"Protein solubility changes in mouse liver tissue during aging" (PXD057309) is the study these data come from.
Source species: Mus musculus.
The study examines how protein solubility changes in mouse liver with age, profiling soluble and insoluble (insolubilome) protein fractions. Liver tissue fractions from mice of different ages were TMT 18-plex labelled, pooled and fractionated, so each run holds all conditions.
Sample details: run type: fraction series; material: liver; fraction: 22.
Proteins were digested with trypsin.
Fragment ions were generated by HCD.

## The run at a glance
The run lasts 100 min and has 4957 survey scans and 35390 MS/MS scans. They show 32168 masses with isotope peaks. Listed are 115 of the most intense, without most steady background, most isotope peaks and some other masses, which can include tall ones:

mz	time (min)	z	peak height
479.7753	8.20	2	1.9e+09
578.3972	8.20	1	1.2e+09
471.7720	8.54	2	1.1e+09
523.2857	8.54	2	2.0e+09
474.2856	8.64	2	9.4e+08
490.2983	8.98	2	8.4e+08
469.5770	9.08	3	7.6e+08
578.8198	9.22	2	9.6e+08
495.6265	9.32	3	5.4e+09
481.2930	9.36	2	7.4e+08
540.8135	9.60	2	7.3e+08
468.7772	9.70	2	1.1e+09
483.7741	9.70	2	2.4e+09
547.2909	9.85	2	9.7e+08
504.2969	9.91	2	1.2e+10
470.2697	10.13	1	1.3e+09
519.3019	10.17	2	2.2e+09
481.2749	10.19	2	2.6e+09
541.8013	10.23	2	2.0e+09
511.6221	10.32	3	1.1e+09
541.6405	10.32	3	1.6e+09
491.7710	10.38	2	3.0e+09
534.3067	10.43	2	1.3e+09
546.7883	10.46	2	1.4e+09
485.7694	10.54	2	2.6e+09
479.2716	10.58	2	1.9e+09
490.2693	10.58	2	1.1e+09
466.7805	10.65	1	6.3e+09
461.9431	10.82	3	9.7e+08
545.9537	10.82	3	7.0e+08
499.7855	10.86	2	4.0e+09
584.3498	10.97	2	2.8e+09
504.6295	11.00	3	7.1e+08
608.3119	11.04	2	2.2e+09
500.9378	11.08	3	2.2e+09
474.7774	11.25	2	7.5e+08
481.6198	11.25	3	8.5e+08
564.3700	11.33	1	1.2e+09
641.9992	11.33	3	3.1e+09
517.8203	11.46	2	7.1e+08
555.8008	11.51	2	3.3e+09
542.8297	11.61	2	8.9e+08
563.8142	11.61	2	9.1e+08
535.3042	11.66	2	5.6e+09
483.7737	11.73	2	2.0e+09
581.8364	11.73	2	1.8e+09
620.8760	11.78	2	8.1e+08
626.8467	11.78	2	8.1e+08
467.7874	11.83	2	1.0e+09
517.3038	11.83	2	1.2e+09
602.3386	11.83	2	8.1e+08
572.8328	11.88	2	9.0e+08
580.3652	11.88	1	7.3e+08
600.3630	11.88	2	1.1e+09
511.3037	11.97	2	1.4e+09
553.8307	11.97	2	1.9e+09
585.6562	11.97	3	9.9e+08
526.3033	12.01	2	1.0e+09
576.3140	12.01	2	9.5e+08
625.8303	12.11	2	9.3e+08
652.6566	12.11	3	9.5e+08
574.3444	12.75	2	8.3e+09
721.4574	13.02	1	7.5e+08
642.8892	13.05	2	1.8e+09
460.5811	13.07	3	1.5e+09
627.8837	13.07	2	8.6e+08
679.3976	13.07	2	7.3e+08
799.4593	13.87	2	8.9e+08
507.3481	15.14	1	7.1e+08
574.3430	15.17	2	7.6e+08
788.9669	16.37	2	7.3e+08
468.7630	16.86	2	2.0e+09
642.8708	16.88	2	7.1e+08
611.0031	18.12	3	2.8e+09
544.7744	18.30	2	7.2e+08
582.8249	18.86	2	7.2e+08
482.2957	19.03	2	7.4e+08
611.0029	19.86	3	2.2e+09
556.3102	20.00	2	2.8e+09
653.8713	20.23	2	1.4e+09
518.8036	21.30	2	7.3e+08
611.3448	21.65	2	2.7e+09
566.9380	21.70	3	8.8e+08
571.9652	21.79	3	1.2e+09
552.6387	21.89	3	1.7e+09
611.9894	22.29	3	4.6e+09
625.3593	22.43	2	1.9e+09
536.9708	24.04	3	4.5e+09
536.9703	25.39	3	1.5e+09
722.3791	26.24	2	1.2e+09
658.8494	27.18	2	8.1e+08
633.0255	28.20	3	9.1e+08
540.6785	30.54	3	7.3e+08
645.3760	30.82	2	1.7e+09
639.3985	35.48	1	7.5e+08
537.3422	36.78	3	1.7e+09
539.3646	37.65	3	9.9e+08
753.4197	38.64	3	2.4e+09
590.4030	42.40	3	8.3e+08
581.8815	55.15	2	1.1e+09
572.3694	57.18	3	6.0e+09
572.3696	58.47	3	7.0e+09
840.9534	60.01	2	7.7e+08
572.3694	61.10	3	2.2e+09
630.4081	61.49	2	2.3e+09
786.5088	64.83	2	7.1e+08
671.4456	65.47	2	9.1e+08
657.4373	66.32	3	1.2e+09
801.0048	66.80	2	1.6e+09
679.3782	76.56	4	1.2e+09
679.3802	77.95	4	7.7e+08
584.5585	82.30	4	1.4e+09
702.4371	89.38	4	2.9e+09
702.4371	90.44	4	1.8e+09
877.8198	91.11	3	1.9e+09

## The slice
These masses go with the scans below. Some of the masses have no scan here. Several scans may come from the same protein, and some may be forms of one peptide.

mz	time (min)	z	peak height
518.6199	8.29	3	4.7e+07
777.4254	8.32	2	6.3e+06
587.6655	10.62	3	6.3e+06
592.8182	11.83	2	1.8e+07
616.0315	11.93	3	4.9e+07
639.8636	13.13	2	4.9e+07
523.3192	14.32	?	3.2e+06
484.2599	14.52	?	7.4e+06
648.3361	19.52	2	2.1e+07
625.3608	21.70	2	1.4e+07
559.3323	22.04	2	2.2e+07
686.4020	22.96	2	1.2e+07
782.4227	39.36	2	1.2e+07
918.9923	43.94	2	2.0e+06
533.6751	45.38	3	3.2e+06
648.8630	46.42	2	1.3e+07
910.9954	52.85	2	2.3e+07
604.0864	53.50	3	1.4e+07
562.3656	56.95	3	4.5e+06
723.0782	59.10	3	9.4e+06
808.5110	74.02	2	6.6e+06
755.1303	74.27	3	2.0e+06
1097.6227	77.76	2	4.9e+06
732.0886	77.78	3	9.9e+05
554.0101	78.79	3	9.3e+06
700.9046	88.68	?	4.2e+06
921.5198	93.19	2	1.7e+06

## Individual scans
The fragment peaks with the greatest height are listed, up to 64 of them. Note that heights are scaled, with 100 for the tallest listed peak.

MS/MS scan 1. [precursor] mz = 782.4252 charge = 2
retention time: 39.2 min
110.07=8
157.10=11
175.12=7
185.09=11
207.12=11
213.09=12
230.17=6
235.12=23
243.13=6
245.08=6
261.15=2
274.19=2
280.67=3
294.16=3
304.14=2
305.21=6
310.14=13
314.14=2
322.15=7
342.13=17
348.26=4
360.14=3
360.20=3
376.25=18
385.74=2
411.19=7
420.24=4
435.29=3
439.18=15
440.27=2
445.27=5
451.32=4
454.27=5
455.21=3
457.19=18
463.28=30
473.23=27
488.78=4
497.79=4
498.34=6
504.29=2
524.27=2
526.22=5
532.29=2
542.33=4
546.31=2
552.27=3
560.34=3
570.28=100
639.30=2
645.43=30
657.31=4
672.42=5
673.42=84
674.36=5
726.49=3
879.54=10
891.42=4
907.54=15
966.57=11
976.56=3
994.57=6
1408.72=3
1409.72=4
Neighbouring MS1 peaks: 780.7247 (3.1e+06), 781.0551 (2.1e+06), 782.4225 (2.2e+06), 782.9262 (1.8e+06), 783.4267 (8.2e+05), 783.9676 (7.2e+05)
Identified fragments: 110.07 -> H immonium, 157.10 -> internal SP-CO, 185.09 -> internal SP, 207.12 -> internal PH-CO, 213.09 -> internal PD, 235.12 -> internal PH, 243.13 -> y2-H2O+, 245.08 -> internal DE, 261.15 -> y2+, 304.14 -> internal PHS-H2O, 305.21 -> cleaved tag, 310.14 -> internal PPD, 322.15 -> internal PHS, 342.13 -> internal PDE, 348.26 -> a1+, 376.25 -> b1+, 435.29 -> a2+, 439.18 -> internal PPDE, 445.27 -> b2-H2O+, 454.27 -> b6++, 455.21 -> y4-H2O+, 463.28 -> b2+, 473.23 -> y4+, 488.78 -> b7-H2O++, 497.79 -> b7++, 532.29 -> internal PLPHS, 542.33 -> b3-H2O+, 546.31 -> b8++, 552.27 -> y5-H2O+, 560.34 -> b3+, 570.28 -> y5+, 639.30 -> y6-H2O+, 645.43 -> a4+, 657.31 -> y6+, 673.42 -> b4+, 879.54 -> a6+, 891.42 -> y8+, 907.54 -> b6+, 966.57 -> a7+, 976.56 -> b7-H2O+, 994.57 -> b7+
Best hit: [+304.2071]-ASPLPHSPPDEL (prob. 99%)

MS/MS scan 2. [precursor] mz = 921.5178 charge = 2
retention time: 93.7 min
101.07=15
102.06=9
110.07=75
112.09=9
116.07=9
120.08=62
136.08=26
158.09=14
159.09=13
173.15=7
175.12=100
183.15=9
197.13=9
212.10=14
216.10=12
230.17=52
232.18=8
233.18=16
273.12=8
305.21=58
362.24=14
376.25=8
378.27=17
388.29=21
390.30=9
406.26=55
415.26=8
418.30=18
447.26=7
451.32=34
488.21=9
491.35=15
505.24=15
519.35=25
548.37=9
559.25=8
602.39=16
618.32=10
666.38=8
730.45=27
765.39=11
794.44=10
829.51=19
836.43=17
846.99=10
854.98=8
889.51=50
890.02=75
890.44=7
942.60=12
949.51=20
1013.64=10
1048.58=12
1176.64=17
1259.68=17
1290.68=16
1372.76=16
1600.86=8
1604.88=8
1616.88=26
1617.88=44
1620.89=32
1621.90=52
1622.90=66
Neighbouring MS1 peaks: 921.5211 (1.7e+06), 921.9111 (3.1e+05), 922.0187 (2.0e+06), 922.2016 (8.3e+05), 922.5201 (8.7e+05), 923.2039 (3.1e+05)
Identified fragments: 101.07 -> Q immonium, 112.09 -> R-NH3 immonium, 120.08 -> F immonium, 158.09 -> y1-NH3+, 175.12 -> y1+, 273.12 -> y2-NH3+, 305.21 -> cleaved tag, 378.27 -> a1+, 406.26 -> b1+, 488.21 -> y4-NH3+, 491.35 -> a2+, 505.24 -> y4+, 519.35 -> b2+, 602.39 -> b3-CH4SO+, 618.32 -> y5+, 666.38 -> b3+, 730.45 -> b4-CH4SO+, 765.39 -> y6+, 794.44 -> b4+, 829.51 -> b5-CH4SO+, 836.43 -> y7+, 889.51 -> prec-CH4SO++, 890.02 -> prec-CH4SO++ M+1, 942.60 -> b6-CH4SO+, 949.51 -> y8+, 1013.64 -> b7-CH4SO+, 1048.58 -> y9+, 1176.64 -> y10+, 1259.68 -> y11-CH4SO+, 1372.76 -> y12-CH4SO+
Best hit: [+304.2071]-TLM[+15.9949]QVLAFLSQDR (prob. 99%)

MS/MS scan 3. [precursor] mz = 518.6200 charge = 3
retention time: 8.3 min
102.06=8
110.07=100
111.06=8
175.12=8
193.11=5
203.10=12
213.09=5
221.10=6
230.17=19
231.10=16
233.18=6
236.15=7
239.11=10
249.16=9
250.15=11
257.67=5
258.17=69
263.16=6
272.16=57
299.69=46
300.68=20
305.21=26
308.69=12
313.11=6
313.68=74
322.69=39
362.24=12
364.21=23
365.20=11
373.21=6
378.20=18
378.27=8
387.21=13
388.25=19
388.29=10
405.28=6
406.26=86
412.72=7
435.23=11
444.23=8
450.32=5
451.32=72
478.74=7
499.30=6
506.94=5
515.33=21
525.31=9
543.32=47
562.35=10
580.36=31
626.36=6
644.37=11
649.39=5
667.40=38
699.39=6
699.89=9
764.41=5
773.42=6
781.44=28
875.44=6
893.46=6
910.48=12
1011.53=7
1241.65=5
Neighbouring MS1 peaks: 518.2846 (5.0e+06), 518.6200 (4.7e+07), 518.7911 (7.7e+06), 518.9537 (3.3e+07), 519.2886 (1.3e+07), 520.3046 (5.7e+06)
Identified fragments: 102.06 -> E immonium, 110.07 -> H immonium, 203.10 -> internal TE-CO, 213.09 -> internal TE-H2O, 221.10 -> internal HT-H2O, 231.10 -> internal TE, 239.11 -> internal HT, 263.16 -> b2-H2O++, 272.16 -> b2++, 305.21 -> cleaved tag, 313.68 -> b3-H2O++, 322.69 -> b3++, 378.20 -> b4-H2O++, 378.27 -> a1+, 387.21 -> b4++, 406.26 -> b1+, 435.23 -> b5-H2O++, 444.23 -> b5++, 451.32 -> y1+, 478.74 -> b6-H2O++, 515.33 -> a2+, 525.31 -> b2-H2O+, 543.32 -> b2+, 562.35 -> y2-H2O+, 580.36 -> y2+, 626.36 -> b3-H2O+, 644.37 -> b3+, 649.39 -> y3-H2O+, 667.40 -> y3+, 764.41 -> y4-NH3+, 773.42 -> b4+, 781.44 -> y4+, 893.46 -> y5-NH3+, 910.48 -> y5+, 1011.53 -> y6+
Best hit: [+304.2071]-THTENSEK[+304.2071] (prob. 99%)

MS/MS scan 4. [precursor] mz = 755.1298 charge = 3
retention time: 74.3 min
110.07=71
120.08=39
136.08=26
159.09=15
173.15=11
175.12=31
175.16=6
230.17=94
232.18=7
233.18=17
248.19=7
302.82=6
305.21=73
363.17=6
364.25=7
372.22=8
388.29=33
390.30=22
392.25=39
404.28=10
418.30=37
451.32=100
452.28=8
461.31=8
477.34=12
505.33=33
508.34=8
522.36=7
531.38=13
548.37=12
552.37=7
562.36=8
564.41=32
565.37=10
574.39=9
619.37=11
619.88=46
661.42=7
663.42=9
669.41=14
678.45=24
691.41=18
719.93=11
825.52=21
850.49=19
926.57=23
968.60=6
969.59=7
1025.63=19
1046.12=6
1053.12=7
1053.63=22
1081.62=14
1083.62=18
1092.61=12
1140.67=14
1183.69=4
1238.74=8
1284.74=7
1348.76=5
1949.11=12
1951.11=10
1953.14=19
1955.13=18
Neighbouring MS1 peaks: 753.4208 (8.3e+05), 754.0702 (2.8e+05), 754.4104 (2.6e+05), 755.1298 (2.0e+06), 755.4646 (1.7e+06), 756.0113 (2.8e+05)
Identified fragments: 120.08 -> F immonium, 159.09 -> W immonium, 305.21 -> cleaved tag, 363.17 -> internal TFN, 364.25 -> a1+, 392.25 -> b1+, 451.32 -> y1+, 477.34 -> a2+, 505.33 -> b2+, 562.36 -> b4++, 564.41 -> y2+, 619.88 -> b5++, 661.42 -> y3-NH3+, 663.42 -> a3+, 669.41 -> b6++, 678.45 -> y3+, 691.41 -> b3+, 719.93 -> b7++, 825.52 -> y4+, 850.49 -> b9++, 926.57 -> y5+, 1025.63 -> y6+, 1140.67 -> y7+, 1238.74 -> b5+
Best hit: [+304.2071]-SLWK[+304.2071]DVTFNLK[+304.2071] (prob. 99%)

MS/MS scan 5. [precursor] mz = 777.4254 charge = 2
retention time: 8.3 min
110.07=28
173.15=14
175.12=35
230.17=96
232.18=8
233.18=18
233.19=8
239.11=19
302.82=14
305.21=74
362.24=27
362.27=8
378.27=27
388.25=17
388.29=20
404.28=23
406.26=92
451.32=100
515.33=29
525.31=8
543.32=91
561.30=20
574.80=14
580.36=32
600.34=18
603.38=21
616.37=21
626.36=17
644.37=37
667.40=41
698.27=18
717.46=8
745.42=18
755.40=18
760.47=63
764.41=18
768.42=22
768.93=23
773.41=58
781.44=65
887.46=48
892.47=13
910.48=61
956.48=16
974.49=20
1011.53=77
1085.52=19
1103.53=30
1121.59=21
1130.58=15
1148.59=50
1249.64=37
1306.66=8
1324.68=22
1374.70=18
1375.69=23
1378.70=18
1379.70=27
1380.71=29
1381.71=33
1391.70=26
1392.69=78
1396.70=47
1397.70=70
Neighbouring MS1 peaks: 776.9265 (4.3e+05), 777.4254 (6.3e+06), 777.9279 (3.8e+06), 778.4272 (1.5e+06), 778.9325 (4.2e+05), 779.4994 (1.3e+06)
The same neutral mass as scan 3, at another charge and at about the same time. Recurring here: that scan's b3+, b4+, y1+, y2+, y3+, y4+, y5+ and y6+.
Identified fragments: 110.07 -> H immonium, 239.11 -> internal HT, 305.21 -> cleaved tag, 378.27 -> a1+, 406.26 -> b1+, 451.32 -> y1+, 515.33 -> a2+, 525.31 -> b2-H2O+, 543.32 -> b2+, 574.80 -> y7++, 580.36 -> y2+, 616.37 -> a3+, 626.36 -> b3-H2O+, 644.37 -> b3+, 667.40 -> y3+, 745.42 -> a4+, 755.40 -> b4-H2O+, 764.41 -> y4-NH3+, 768.42 -> prec-H2O++, 773.41 -> b4+, 781.44 -> y4+, 887.46 -> b5+, 892.47 -> y5-H2O+, 910.48 -> y5+, 956.48 -> b6-H2O+, 974.49 -> b6+, 1011.53 -> y6+, 1085.52 -> b7-H2O+, 1103.53 -> b7+, 1130.58 -> y7-H2O+, 1148.59 -> y7+
Best hit: [+304.2071]-THTENSEK[+304.2071] (prob. 99%)

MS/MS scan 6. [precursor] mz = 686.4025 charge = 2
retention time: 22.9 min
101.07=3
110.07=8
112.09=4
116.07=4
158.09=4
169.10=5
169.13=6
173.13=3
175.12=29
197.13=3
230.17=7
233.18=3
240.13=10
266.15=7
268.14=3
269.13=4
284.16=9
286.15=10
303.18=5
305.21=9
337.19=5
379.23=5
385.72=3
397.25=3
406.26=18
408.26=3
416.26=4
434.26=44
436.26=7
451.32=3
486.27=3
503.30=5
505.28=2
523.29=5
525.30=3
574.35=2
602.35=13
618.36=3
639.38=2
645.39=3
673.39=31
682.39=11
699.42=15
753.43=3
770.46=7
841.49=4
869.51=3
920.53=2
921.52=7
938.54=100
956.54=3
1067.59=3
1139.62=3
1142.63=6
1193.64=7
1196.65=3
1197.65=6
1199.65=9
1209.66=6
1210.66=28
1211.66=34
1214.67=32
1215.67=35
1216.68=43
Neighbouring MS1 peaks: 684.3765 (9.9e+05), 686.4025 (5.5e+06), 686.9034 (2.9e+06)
Identified fragments: 101.07 -> Q immonium, 112.09 -> R-NH3 immonium, 158.09 -> y1-NH3+, 169.10 -> internal PA, 169.13 -> internal PV-CO, 175.12 -> y1+, 197.13 -> internal PV, 240.13 -> internal PAA, 266.15 -> internal PVS-H2O, 284.16 -> internal PVS, 286.15 -> y2-NH3+, 303.18 -> y2+, 305.21 -> cleaved tag, 337.19 -> internal PAAP, 397.25 -> internal PVSI, 406.26 -> a1+, 416.26 -> y3+, 434.26 -> b1+, 436.26 -> internal PAAPV, 486.27 -> y4-NH3+, 503.30 -> y4+, 523.29 -> internal PAAPVS, 525.30 -> internal PVSIQ, 574.35 -> a3+, 602.35 -> b3+, 645.39 -> a4+, 673.39 -> b4+, 682.39 -> y6-NH3+, 699.42 -> y6+, 753.43 -> y7-NH3+, 770.46 -> y7+, 841.49 -> y8+, 869.51 -> b6+, 920.53 -> y9-H2O+, 921.52 -> y9-NH3+, 938.54 -> y9+, 956.54 -> b7+
Best hit: [+304.2071]-EPAAPVSIQR (prob. 99%)

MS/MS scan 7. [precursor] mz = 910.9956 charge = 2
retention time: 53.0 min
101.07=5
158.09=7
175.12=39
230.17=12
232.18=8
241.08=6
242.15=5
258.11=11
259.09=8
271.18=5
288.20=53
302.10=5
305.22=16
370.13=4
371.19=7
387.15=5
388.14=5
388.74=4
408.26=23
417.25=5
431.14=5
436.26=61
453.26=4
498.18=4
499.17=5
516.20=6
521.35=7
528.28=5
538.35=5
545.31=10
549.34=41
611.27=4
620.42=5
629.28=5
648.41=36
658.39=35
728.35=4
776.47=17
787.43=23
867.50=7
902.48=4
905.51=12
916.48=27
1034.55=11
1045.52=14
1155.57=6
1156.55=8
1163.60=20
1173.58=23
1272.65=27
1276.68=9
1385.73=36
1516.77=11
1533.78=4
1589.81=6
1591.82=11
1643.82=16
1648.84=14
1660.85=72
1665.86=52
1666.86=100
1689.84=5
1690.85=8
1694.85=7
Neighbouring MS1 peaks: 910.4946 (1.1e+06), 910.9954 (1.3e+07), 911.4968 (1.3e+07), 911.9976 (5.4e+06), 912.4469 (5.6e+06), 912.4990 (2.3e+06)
Identified fragments: 101.07 -> Q immonium, 158.09 -> y1-NH3+, 175.12 -> y1+, 241.08 -> internal EE-H2O, 242.15 -> internal LQ, 258.11 -> internal QE, 259.09 -> internal EE, 271.18 -> y2-NH3+, 288.20 -> y2+, 305.22 -> cleaved tag, 370.13 -> internal EEE-H2O, 371.19 -> internal ELQ, 387.15 -> internal QEE, 388.14 -> internal EEE, 408.26 -> a1+, 417.25 -> y3+, 436.26 -> b1+, 516.20 -> internal QEEE, 521.35 -> a2+, 528.28 -> y4-NH3+, 545.31 -> y4+, 549.34 -> b2+, 620.42 -> a3+, 648.41 -> b3+, 658.39 -> y5+, 776.47 -> b4+, 787.43 -> y6+, 902.48 -> prec-NH3++, 905.51 -> b5+, 916.48 -> y7+, 1034.55 -> b6+, 1045.52 -> y8+, 1155.57 -> y9-H2O+, 1156.55 -> y9-NH3+, 1163.60 -> b7+, 1173.58 -> y9+, 1272.65 -> y10+, 1276.68 -> b8+, 1385.73 -> y11+, 1516.77 -> b10-NH3+, 1533.78 -> b10+
Best hit: [+304.2071]-MLVQEEELQEIR (prob. 99%)

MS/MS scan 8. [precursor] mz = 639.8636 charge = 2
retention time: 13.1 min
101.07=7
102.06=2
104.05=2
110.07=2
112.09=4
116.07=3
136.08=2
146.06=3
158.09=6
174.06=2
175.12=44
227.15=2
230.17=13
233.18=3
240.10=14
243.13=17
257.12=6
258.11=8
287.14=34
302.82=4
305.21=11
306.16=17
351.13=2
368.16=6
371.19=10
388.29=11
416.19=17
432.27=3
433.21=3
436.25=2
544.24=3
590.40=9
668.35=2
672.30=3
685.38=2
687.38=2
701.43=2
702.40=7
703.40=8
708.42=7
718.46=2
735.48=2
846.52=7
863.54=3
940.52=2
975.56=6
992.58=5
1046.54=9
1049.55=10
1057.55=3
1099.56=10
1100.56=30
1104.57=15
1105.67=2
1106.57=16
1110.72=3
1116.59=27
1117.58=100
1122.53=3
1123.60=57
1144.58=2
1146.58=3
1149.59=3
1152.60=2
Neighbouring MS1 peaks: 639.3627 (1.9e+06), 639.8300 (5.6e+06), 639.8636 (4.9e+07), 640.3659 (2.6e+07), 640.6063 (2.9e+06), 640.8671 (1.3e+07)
Identified fragments: 101.07 -> Q immonium, 102.06 -> E immonium, 104.05 -> M immonium, 112.09 -> R-NH3 immonium, 146.06 -> a1+, 158.09 -> y1-NH3+, 174.06 -> b1+, 175.12 -> y1+, 287.14 -> b2+, 305.21 -> cleaved tag, 371.19 -> internal IEQ, 416.19 -> b3+, 432.27 -> y4++, 544.24 -> b4+, 590.40 -> y2-NH3+, 672.30 -> b5+, 718.46 -> y3-NH3+, 735.48 -> y3+, 846.52 -> y4-NH3+, 863.54 -> y4+, 975.56 -> y5-NH3+, 992.58 -> y5+, 1105.67 -> y6+
Best hit: [+42.0106]-MIEQQK[+304.2071]R (prob. 99%)

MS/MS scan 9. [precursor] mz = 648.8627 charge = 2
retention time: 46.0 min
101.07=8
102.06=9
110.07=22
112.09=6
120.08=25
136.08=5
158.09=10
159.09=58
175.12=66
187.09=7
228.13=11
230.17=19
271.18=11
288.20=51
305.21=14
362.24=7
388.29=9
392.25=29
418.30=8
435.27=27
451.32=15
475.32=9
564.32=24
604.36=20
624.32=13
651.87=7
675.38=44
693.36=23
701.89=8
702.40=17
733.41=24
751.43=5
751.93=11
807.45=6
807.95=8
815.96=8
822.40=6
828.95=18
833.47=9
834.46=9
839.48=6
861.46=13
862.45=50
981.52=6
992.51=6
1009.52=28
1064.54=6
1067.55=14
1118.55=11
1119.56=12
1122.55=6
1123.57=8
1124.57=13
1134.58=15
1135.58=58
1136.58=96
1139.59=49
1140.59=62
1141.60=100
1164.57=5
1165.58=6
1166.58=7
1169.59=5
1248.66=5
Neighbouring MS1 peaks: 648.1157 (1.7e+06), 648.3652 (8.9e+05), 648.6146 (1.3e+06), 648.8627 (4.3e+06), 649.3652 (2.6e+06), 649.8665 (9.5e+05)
Identified fragments: 102.06 -> E immonium, 112.09 -> R-NH3 immonium, 120.08 -> F immonium, 158.09 -> y1-NH3+, 175.12 -> y1+, 271.18 -> y2-NH3+, 288.20 -> y2+, 305.21 -> cleaved tag, 362.24 -> b1+, 435.27 -> y3+, 475.32 -> b2+, 564.32 -> y4+, 604.36 -> b3+, 693.36 -> y5+, 733.41 -> b4+, 822.40 -> y6+, 862.45 -> b5+, 981.52 -> a6+, 1009.52 -> b6+
Best hit: [+304.2071]-GLEEEFLR (prob. 99%)

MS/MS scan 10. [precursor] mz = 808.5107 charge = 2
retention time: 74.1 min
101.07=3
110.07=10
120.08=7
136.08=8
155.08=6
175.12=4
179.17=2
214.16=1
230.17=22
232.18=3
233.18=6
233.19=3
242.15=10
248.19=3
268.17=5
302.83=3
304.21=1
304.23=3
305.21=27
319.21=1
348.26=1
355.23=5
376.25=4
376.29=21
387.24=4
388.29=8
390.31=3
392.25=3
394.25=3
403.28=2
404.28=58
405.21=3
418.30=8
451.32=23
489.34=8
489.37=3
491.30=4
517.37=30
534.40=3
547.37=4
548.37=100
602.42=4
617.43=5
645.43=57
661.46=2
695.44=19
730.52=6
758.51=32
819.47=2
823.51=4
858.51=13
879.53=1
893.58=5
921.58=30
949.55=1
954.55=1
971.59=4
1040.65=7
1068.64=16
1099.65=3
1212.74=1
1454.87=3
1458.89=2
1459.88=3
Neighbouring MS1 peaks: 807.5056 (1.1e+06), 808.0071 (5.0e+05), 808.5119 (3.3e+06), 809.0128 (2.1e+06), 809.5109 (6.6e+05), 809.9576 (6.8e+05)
Identified fragments: 101.07 -> Q immonium, 120.08 -> F immonium, 136.08 -> Y immonium, 214.16 -> internal IQ-CO, 242.15 -> internal IQ, 305.21 -> cleaved tag, 355.23 -> internal IQI, 376.29 -> a1+, 404.28 -> b1+, 405.21 -> internal QIY, 451.32 -> y1+, 489.37 -> a2+, 517.37 -> b2+, 548.37 -> y2+, 617.43 -> a3+, 645.43 -> b3+, 695.44 -> y3+, 730.52 -> a4+, 758.51 -> b4+, 858.51 -> y4+, 893.58 -> a5+, 921.58 -> b5+, 971.59 -> y5+, 1040.65 -> a6+, 1068.64 -> b6+, 1099.65 -> y6+, 1212.74 -> y7+
Best hit: [+304.2071]-VIQIYFPK[+304.2071] (prob. 99%)

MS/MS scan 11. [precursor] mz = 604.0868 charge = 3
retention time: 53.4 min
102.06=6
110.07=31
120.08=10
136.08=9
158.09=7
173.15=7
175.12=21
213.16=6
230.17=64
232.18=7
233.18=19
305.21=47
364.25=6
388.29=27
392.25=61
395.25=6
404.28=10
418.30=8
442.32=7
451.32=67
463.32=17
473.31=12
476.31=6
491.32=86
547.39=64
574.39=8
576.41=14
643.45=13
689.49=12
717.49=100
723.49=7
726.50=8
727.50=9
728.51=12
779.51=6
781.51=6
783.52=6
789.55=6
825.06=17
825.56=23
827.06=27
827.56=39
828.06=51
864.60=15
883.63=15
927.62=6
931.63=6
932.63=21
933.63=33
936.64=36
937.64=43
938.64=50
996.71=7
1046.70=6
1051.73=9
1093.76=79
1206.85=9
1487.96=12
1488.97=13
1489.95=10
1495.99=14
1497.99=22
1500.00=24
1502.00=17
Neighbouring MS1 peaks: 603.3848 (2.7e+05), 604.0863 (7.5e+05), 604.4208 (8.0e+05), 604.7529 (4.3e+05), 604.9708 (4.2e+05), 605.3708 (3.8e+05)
Identified fragments: 305.21 -> cleaved tag, 364.25 -> a1+, 392.25 -> b1+, 442.32 -> y2++, 451.32 -> y1+, 463.32 -> a2+, 473.31 -> b2-H2O+, 491.32 -> b2+, 547.39 -> y4++, 576.41 -> a3+, 643.45 -> internal PIK[+304.2071], 689.49 -> a4+, 717.49 -> b4+, 883.63 -> y2+, 927.62 -> b6+, 996.71 -> y3+, 1093.76 -> y4+, 1206.85 -> y5+
Best hit: [+304.2071]-SVIIPIK[+304.2071]K[+304.2071] (prob. 99%)

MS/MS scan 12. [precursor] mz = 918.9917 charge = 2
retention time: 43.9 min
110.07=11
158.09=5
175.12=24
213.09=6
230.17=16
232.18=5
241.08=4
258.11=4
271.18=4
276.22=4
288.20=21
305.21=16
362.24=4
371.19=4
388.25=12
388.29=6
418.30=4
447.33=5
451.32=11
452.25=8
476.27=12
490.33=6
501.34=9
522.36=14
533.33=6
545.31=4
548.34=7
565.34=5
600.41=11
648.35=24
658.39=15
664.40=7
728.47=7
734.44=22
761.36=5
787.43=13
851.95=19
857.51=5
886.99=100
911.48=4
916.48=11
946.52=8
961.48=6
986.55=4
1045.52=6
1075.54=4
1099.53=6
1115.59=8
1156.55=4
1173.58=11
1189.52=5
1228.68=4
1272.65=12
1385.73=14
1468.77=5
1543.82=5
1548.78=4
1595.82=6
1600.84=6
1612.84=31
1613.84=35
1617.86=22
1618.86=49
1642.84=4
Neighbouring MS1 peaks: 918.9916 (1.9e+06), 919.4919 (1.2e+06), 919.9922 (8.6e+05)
Against scan 7, the neutral mass is about 15.99 Da heavier. Shared peaks include that scan's y4+, y5+, y6+, y7+, y8+, y9+, y10+ and y11+. Moved by the same mass: scan 7's b1+ to 452.25, b2+ to 565.34, b3+ to 664.40.
Identified fragments: 158.09 -> y1-NH3+, 175.12 -> y1+, 271.18 -> y2-NH3+, 288.20 -> y2+, 305.21 -> cleaved tag, 371.19 -> internal ELQ, 452.25 -> b1+, 501.34 -> b2-CH4SO+, 545.31 -> y4+, 565.34 -> b2+, 600.41 -> b3-CH4SO+, 658.39 -> y5+, 664.40 -> b3+, 728.47 -> b4-CH4SO+, 787.43 -> y6+, 857.51 -> b5-CH4SO+, 886.99 -> prec-CH4SO++, 916.48 -> y7+, 986.55 -> b6-CH4SO+, 1045.52 -> y8+, 1115.59 -> b7-CH4SO+, 1156.55 -> y9-NH3+, 1173.58 -> y9+, 1228.68 -> b8-CH4SO+, 1272.65 -> y10+, 1385.73 -> y11+
Best hit: [+304.2071]-M[+15.9949]LVQEEELQEIR (prob. 99%)

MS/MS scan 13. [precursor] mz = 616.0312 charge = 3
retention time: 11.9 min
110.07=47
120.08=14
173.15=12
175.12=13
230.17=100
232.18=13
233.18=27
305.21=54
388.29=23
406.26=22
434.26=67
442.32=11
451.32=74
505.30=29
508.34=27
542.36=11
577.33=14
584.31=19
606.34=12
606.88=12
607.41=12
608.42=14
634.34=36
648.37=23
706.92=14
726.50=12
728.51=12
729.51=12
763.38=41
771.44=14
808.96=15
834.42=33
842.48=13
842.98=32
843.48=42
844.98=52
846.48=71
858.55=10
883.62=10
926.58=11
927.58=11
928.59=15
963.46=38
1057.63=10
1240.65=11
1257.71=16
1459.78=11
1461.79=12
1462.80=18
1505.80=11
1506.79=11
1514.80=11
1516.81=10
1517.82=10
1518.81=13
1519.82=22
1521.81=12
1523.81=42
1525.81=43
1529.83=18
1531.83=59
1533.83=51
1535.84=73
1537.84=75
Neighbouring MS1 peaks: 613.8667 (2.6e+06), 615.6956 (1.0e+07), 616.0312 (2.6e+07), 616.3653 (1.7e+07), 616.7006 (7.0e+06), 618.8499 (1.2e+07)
Identified fragments: 305.21 -> cleaved tag, 406.26 -> a1+, 434.26 -> b1+, 442.32 -> y2++, 451.32 -> y1+, 505.30 -> b2+, 542.36 -> y4++, 606.34 -> a3+, 606.88 -> y5++, 634.34 -> b3+, 706.92 -> y7++, 763.38 -> b4+, 834.42 -> b5+, 883.62 -> y2+, 963.46 -> b6+
Best hit: [+304.2071]-EAEEAEK[+304.2071]K[+304.2071] (prob. 99%)

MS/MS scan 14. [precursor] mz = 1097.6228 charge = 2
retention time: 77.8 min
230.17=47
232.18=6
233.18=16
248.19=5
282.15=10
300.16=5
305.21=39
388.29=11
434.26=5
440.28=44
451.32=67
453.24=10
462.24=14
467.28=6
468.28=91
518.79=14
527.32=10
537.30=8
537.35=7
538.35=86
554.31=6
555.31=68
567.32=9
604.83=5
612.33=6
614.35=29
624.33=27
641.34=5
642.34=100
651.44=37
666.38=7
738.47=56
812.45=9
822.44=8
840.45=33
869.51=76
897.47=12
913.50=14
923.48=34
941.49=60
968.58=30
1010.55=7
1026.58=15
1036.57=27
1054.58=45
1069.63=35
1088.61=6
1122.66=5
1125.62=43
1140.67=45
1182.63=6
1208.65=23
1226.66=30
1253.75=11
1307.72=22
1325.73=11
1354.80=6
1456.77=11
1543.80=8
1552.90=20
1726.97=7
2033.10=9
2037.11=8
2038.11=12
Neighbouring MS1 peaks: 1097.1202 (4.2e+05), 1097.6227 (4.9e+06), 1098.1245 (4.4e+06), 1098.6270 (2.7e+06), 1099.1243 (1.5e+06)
Identified fragments: 282.15 -> internal PTT-H2O, 300.16 -> internal PTT, 305.21 -> cleaved tag, 440.28 -> a1+, 451.32 -> y1+, 468.28 -> b1+, 527.32 -> a2+, 537.30 -> b2-H2O+, 538.35 -> y2+, 555.31 -> b2+, 614.35 -> a3+, 624.33 -> b3-H2O+, 642.34 -> b3+, 651.44 -> y3+, 738.47 -> y4+, 812.45 -> a5+, 822.44 -> b5-H2O+, 840.45 -> b5+, 869.51 -> y5+, 913.50 -> a6+, 923.48 -> b6-H2O+, 941.49 -> b6+, 968.58 -> y6+, 1026.58 -> a7+, 1036.57 -> b7-H2O+, 1054.58 -> b7+, 1069.63 -> y7+, 1088.61 -> prec-H2O++, 1122.66 -> y8-H2O+, 1125.62 -> b8+, 1140.67 -> y8+, 1208.65 -> b9-H2O+, 1226.66 -> b9+, 1253.75 -> y9+, 1307.72 -> b10-H2O+, 1325.73 -> b10+, 1354.80 -> y10+, 1456.77 -> b11+, 1543.80 -> b12+, 1552.90 -> y12+, 1726.97 -> y14+
Best hit: [+304.2071]-YSSPTTIATVMSLSK[+304.2071] (prob. 99%)

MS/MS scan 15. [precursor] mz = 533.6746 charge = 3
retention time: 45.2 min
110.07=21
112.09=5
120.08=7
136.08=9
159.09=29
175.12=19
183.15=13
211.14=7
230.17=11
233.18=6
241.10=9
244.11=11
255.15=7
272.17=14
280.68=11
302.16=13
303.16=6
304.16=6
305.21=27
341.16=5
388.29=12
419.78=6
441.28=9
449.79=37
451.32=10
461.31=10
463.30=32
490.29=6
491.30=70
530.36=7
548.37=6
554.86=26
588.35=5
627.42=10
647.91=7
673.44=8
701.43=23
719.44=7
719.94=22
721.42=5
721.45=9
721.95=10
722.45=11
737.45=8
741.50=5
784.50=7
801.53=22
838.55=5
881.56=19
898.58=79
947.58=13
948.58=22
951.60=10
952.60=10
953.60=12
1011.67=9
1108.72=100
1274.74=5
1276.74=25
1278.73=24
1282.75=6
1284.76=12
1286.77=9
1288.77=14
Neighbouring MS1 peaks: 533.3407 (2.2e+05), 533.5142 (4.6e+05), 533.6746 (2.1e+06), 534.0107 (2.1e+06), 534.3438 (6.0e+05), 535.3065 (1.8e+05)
Identified fragments: 112.09 -> R-NH3 immonium, 159.09 -> W immonium, 175.12 -> y1+, 183.15 -> internal PL-CO, 211.14 -> internal PL, 255.15 -> y2-NH3+, 272.17 -> y2+, 305.21 -> cleaved tag, 441.28 -> y5-NH3++, 449.79 -> y5++, 463.30 -> a1+, 491.30 -> b1+, 530.36 -> internal PK[+304.2071], 554.86 -> y7++, 588.35 -> b2+, 627.42 -> internal PPK[+304.2071], 673.44 -> a3+, 701.43 -> b3+, 784.50 -> y4-NH3+, 801.53 -> y4+, 881.56 -> y5-NH3+, 898.58 -> y5+, 1011.67 -> y6+, 1108.72 -> y7+
Best hit: [+304.2071]-WPLPPK[+304.2071]PR (prob. 99%)

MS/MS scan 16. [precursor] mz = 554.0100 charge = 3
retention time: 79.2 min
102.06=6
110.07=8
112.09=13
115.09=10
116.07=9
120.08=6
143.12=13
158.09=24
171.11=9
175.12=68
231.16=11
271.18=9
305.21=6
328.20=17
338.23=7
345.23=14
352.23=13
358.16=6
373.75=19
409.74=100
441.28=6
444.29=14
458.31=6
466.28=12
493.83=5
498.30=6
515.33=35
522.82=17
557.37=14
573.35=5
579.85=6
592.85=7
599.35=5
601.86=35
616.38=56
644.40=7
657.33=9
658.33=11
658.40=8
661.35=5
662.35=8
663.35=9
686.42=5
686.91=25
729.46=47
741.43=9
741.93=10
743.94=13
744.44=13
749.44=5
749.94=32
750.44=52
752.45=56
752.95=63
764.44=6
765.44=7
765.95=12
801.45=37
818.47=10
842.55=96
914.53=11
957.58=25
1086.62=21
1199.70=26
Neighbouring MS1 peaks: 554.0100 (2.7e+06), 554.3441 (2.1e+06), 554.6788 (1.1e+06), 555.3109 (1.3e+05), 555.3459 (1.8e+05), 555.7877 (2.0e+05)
Identified fragments: 102.06 -> E immonium, 112.09 -> R-NH3 immonium, 143.12 -> internal GL-CO, 158.09 -> y1-NH3+, 171.11 -> internal GL, 175.12 -> y1+, 231.16 -> b1++, 271.18 -> y2-NH3+, 305.21 -> cleaved tag, 328.20 -> y3-NH3+, 345.23 -> y3+, 352.23 -> b3++, 358.16 -> internal LED, 409.74 -> b4++, 441.28 -> y4-NH3+, 458.31 -> y4+, 466.28 -> b5++, 498.30 -> y5-NH3+, 515.33 -> y5+, 522.82 -> b6++, 557.37 -> b2-NH3+, 573.35 -> b7++, 592.85 -> b8-H2O++, 599.35 -> y6-NH3+, 601.86 -> b8++, 616.38 -> y6+, 658.40 -> b9++, 686.42 -> b3-NH3+, 686.91 -> b10++, 729.46 -> y7+, 801.45 -> b4-NH3+, 818.47 -> b4+, 842.55 -> y8+, 914.53 -> b5-NH3+, 957.58 -> y9+, 1086.62 -> y10+, 1199.70 -> y11+
Best hit: [+304.2071]-RLEDILTGLGLR (prob. 99%)

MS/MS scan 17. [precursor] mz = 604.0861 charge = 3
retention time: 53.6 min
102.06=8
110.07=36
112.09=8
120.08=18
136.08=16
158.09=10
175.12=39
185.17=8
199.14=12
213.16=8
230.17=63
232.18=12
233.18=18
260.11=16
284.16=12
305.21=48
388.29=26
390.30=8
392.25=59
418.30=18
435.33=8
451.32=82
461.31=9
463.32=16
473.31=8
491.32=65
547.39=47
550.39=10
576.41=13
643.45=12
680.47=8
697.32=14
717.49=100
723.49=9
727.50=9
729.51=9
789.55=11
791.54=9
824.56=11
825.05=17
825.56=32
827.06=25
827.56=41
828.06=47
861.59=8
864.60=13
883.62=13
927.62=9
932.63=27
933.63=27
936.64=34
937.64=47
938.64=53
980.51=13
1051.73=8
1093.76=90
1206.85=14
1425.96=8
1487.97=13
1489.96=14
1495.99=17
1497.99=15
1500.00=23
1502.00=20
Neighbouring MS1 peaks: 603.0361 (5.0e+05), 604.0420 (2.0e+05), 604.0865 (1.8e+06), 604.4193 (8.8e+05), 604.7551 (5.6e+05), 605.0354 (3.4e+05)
Same precursor as scan 11 and at about the same time. Shared peaks include that scan's b2+, b4+, b6+, y1+, y2+, y4+, y4++ and y5+.
Identified fragments: 305.21 -> cleaved tag, 392.25 -> b1+, 451.32 -> y1+, 463.32 -> a2+, 473.31 -> b2-H2O+, 491.32 -> b2+, 547.39 -> y4++, 576.41 -> a3+, 643.45 -> internal PIK[+304.2071], 680.47 -> b7++, 717.49 -> b4+, 883.62 -> y2+, 927.62 -> b6+, 1093.76 -> y4+, 1206.85 -> y5+
Best hit: [+304.2071]-SVIIPIK[+304.2071]K[+304.2071] (prob. 99%)

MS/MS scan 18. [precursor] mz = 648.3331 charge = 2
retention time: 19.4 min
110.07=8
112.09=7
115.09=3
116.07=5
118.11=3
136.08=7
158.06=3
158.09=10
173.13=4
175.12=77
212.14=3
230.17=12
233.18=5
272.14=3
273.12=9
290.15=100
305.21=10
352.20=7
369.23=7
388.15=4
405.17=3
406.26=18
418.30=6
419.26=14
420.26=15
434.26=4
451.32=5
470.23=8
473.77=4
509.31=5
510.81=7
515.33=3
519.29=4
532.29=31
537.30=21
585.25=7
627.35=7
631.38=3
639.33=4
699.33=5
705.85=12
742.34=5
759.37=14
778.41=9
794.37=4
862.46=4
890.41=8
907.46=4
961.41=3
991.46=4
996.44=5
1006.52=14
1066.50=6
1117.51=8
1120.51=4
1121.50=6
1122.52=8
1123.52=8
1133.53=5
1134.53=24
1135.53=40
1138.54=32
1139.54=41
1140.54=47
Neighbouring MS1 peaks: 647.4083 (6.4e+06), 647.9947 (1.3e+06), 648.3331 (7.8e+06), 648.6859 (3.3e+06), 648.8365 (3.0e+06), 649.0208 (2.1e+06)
Identified fragments: 112.09 -> R-NH3 immonium, 158.09 -> y1-NH3+, 175.12 -> y1+, 272.14 -> y2-H2O+, 273.12 -> y2-NH3+, 290.15 -> y2+, 305.21 -> cleaved tag, 388.15 -> y3-NH3+, 405.17 -> y3+, 406.26 -> b1+, 470.23 -> internal PSGLD, 509.31 -> a2+, 519.29 -> b2-H2O+, 537.30 -> b2+, 585.25 -> internal PSGLDD, 639.33 -> prec-H2O++, 742.34 -> y7-NH3+, 759.37 -> y7+, 778.41 -> b5+, 890.41 -> y8+, 1006.52 -> b7+
Best hit: [+304.2071]-TMPSGLDDR (prob. 99%)

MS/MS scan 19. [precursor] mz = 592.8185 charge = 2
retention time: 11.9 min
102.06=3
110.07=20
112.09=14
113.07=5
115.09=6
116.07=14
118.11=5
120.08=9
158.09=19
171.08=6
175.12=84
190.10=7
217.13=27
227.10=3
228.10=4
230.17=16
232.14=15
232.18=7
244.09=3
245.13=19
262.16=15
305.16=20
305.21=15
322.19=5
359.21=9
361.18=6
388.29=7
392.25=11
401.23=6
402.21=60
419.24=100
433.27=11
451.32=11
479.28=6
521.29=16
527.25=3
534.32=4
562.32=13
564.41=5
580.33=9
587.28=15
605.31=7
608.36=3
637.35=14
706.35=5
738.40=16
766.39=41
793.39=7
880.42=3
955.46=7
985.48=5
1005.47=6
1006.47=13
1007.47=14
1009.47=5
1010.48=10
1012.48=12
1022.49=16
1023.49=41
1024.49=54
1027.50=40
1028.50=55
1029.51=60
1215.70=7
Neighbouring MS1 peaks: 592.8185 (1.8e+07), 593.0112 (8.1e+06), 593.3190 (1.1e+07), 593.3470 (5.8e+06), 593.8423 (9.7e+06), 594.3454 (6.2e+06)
Identified fragments: 102.06 -> E immonium, 112.09 -> R-NH3 immonium, 120.08 -> F immonium, 158.09 -> y1-NH3+, 175.12 -> y1+, 305.16 -> y2-NH3+, 305.21 -> cleaved tag, 322.19 -> y2+, 392.25 -> b1+, 401.23 -> y3-H2O+, 402.21 -> y3-NH3+, 419.24 -> y3+, 479.28 -> b2+, 562.32 -> b3-H2O+, 580.33 -> b3+, 605.31 -> y5+, 637.35 -> b4+, 706.35 -> y6+, 738.40 -> a5+, 766.39 -> b5+, 793.39 -> y7+
Best hit: [+304.2071]-SSTGEPFR (prob. 99%)

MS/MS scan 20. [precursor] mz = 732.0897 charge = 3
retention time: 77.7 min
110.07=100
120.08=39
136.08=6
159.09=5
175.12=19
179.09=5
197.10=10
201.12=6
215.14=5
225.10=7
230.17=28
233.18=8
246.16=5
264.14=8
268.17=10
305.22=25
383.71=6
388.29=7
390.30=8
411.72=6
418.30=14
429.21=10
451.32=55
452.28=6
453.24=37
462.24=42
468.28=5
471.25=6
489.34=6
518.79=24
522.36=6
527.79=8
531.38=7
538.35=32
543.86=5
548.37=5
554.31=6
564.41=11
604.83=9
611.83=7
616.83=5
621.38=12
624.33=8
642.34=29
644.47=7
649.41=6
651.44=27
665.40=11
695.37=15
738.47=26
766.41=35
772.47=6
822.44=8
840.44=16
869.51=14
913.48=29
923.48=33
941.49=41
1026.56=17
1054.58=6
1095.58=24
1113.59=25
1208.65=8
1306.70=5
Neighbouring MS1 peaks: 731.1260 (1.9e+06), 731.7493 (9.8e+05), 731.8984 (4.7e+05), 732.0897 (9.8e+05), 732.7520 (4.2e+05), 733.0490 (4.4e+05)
Same neutral mass as scan 14, at another charge and at about the same time. Shared peaks include scan 14's b5+, b6+, b7+, y1+, y2+, y3+, y4+ and y5+.
Identified fragments: 136.08 -> Y immonium, 305.22 -> cleaved tag, 451.32 -> y1+, 468.28 -> b1+, 538.35 -> y2+, 624.33 -> b3-H2O+, 642.34 -> b3+, 651.44 -> y3+, 738.47 -> y4+, 822.44 -> b5-H2O+, 840.44 -> b5+, 869.51 -> y5+, 923.48 -> b6-H2O+, 941.49 -> b6+, 1054.58 -> b7+, 1208.65 -> b9-H2O+
Best hit: [+304.2071]-YSSPTTIATVMSLSK[+304.2071] (prob. 90%)

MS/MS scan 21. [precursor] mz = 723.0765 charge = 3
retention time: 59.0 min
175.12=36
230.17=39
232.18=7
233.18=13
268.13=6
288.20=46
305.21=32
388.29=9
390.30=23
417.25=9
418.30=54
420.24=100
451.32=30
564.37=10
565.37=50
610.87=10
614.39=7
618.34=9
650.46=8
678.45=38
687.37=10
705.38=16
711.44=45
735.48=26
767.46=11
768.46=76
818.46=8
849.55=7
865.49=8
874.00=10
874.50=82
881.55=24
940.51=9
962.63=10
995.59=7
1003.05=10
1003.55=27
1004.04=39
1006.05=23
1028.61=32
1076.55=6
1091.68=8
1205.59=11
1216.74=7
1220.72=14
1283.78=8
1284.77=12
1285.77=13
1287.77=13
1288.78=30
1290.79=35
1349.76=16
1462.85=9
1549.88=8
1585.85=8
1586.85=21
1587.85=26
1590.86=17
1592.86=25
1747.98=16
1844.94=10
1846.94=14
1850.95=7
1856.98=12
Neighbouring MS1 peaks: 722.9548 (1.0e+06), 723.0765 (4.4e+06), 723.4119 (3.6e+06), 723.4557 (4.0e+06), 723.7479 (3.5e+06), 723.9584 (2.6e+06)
Identified fragments: 175.12 -> y1+, 288.20 -> y2+, 305.21 -> cleaved tag, 417.25 -> y3+, 420.24 -> b1+, 610.87 -> y7++, 618.34 -> b3+, 687.37 -> b4-H2O+, 705.38 -> b4+, 818.46 -> b5+, 849.55 -> y4+, 865.49 -> y12-H2O++, 874.50 -> y12++, 940.51 -> b11++, 962.63 -> y5+, 1076.55 -> b7+, 1091.68 -> y6+, 1205.59 -> b8+, 1220.72 -> y7+, 1349.76 -> y8+, 1462.85 -> y9+, 1549.88 -> y10+, 1747.98 -> y12+
Best hit: [+304.2071]-DPTSLEEEIK[+304.2071]EIR (prob. 99%)

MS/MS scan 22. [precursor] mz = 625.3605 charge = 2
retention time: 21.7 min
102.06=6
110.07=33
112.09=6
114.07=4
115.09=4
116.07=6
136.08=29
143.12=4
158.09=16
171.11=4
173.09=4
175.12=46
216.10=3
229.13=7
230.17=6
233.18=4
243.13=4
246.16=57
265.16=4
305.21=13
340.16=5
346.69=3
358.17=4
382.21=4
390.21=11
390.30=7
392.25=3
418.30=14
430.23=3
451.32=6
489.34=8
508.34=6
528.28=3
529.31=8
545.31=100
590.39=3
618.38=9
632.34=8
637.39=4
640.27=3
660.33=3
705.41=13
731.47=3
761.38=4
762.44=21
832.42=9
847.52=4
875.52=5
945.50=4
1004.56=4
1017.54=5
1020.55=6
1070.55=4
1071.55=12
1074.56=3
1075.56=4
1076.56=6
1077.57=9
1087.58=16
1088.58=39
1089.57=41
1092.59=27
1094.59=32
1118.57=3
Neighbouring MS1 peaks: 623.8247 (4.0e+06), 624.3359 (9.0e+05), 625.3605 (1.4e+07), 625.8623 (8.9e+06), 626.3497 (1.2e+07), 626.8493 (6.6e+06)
Identified fragments: 102.06 -> E immonium, 112.09 -> R-NH3 immonium, 143.12 -> internal GI-CO, 158.09 -> y1-NH3+, 171.11 -> internal GI, 173.09 -> internal AT, 175.12 -> y1+, 229.13 -> y2-NH3+, 243.13 -> internal IE, 246.16 -> y2+, 305.21 -> cleaved tag, 358.17 -> y3-NH3+, 390.30 -> a1+, 418.30 -> b1+, 489.34 -> b2+, 528.28 -> y5-NH3+, 545.31 -> y5+, 590.39 -> b3+, 660.33 -> y6+, 705.41 -> b4+, 761.38 -> y7+, 762.44 -> b5+, 832.42 -> y8+, 847.52 -> a6+, 875.52 -> b6+, 1004.56 -> b7+
Best hit: [+304.2071]-IATDGIEAR (prob. 99%)

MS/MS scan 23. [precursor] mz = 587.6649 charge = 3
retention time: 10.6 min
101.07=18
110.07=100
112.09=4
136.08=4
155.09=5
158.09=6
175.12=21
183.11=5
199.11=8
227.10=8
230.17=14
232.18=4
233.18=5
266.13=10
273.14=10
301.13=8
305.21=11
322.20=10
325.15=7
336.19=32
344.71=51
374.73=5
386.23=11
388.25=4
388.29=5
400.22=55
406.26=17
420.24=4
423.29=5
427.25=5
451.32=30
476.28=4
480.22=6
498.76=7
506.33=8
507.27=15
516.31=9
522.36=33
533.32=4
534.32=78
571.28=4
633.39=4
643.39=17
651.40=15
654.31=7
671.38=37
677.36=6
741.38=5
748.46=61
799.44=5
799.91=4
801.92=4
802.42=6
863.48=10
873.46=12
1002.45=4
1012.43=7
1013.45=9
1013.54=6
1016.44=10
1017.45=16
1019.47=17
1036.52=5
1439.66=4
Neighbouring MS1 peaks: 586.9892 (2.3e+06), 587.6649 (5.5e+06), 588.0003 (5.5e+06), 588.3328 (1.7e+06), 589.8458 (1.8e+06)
Identified fragments: 101.07 -> Q immonium, 110.07 -> H immonium, 199.11 -> internal PE-CO, 227.10 -> internal PE, 266.13 -> internal QH, 305.21 -> cleaved tag, 336.19 -> b3++, 374.73 -> y4++, 400.22 -> b4++, 406.26 -> b1+, 451.32 -> y1+, 480.22 -> internal HQVD, 498.76 -> b6-NH3++, 506.33 -> a2+, 507.27 -> b6++, 516.31 -> b2-H2O+, 522.36 -> y2+, 534.32 -> b2+, 633.39 -> y3-H2O+, 643.39 -> a3+, 651.40 -> y3+, 671.38 -> b3+, 748.46 -> y4+, 799.44 -> b4+, 863.48 -> y5+, 1013.54 -> b6+
Best hit: [+304.2071]-TQHQVDPEAK[+304.2071] (prob. 99%)

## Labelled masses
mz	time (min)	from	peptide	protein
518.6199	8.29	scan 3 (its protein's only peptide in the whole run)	[+304.2071]-THTENSEK[+304.2071]	Acbd3 (rests on one peptide)
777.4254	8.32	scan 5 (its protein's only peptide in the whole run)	[+304.2071]-THTENSEK[+304.2071]	Acbd3 (rests on one peptide)
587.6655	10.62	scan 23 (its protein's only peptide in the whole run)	[+304.2071]-TQHQVDPEAK[+304.2071]	Ppil2 (rests on one peptide)
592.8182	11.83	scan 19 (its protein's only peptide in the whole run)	[+304.2071]-SSTGEPFR	Ctif (rests on one peptide)
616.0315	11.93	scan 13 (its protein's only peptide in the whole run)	[+304.2071]-EAEEAEK[+304.2071]K[+304.2071]	Rwdd1 (rests on one peptide)
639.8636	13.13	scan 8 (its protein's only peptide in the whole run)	[+42.0106]-MIEQQK[+304.2071]R	Snrnp40 (rests on one peptide)
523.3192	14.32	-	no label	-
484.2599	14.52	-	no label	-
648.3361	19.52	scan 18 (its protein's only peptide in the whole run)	[+304.2071]-TMPSGLDDR	Dock1 (rests on one peptide)
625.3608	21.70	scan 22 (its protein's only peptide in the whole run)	[+304.2071]-IATDGIEAR	Ppp1r13l (rests on one peptide)
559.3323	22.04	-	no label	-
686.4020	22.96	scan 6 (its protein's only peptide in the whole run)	[+304.2071]-EPAAPVSIQR	Lasp1 (rests on one peptide)
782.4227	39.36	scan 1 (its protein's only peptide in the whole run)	[+304.2071]-ASPLPHSPPDEL	Cnpy3 (rests on one peptide)
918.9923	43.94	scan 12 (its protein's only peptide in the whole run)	[+304.2071]-M[+15.9949]LVQEEELQEIR	Hsd3b9 (or a close relative) (rests on one peptide)
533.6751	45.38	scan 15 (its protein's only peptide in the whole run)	[+304.2071]-WPLPPK[+304.2071]PR	Senp3 (rests on one peptide)
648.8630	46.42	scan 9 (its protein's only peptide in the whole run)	[+304.2071]-GLEEEFLR	Tdo2 (rests on one peptide)
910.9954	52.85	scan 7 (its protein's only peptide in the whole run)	[+304.2071]-MLVQEEELQEIR	Hsd3b9 (or a close relative) (rests on one peptide)
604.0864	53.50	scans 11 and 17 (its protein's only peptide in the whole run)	[+304.2071]-SVIIPIK[+304.2071]K[+304.2071]	Dennd5b (rests on one peptide)
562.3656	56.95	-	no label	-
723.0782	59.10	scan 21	[+304.2071]-DPTSLEEEIK[+304.2071]EIR	Gpat4
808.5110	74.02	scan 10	[+304.2071]-VIQIYFPK[+304.2071]	Mrps22
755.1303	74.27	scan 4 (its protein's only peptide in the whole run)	[+304.2071]-SLWK[+304.2071]DVTFNLK[+304.2071]	Osbpl9 (rests on one peptide)
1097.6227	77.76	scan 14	[+304.2071]-YSSPTTIATVMSLSK[+304.2071]	Ehhadh
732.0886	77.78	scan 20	[+304.2071]-YSSPTTIATVMSLSK[+304.2071]	Ehhadh
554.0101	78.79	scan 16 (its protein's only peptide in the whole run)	[+304.2071]-RLEDILTGLGLR	Hdhd3 (rests on one peptide)
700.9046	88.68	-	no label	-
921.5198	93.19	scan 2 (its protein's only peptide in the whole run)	[+304.2071]-TLM[+15.9949]QVLAFLSQDR	Nif3l1 (rests on one peptide)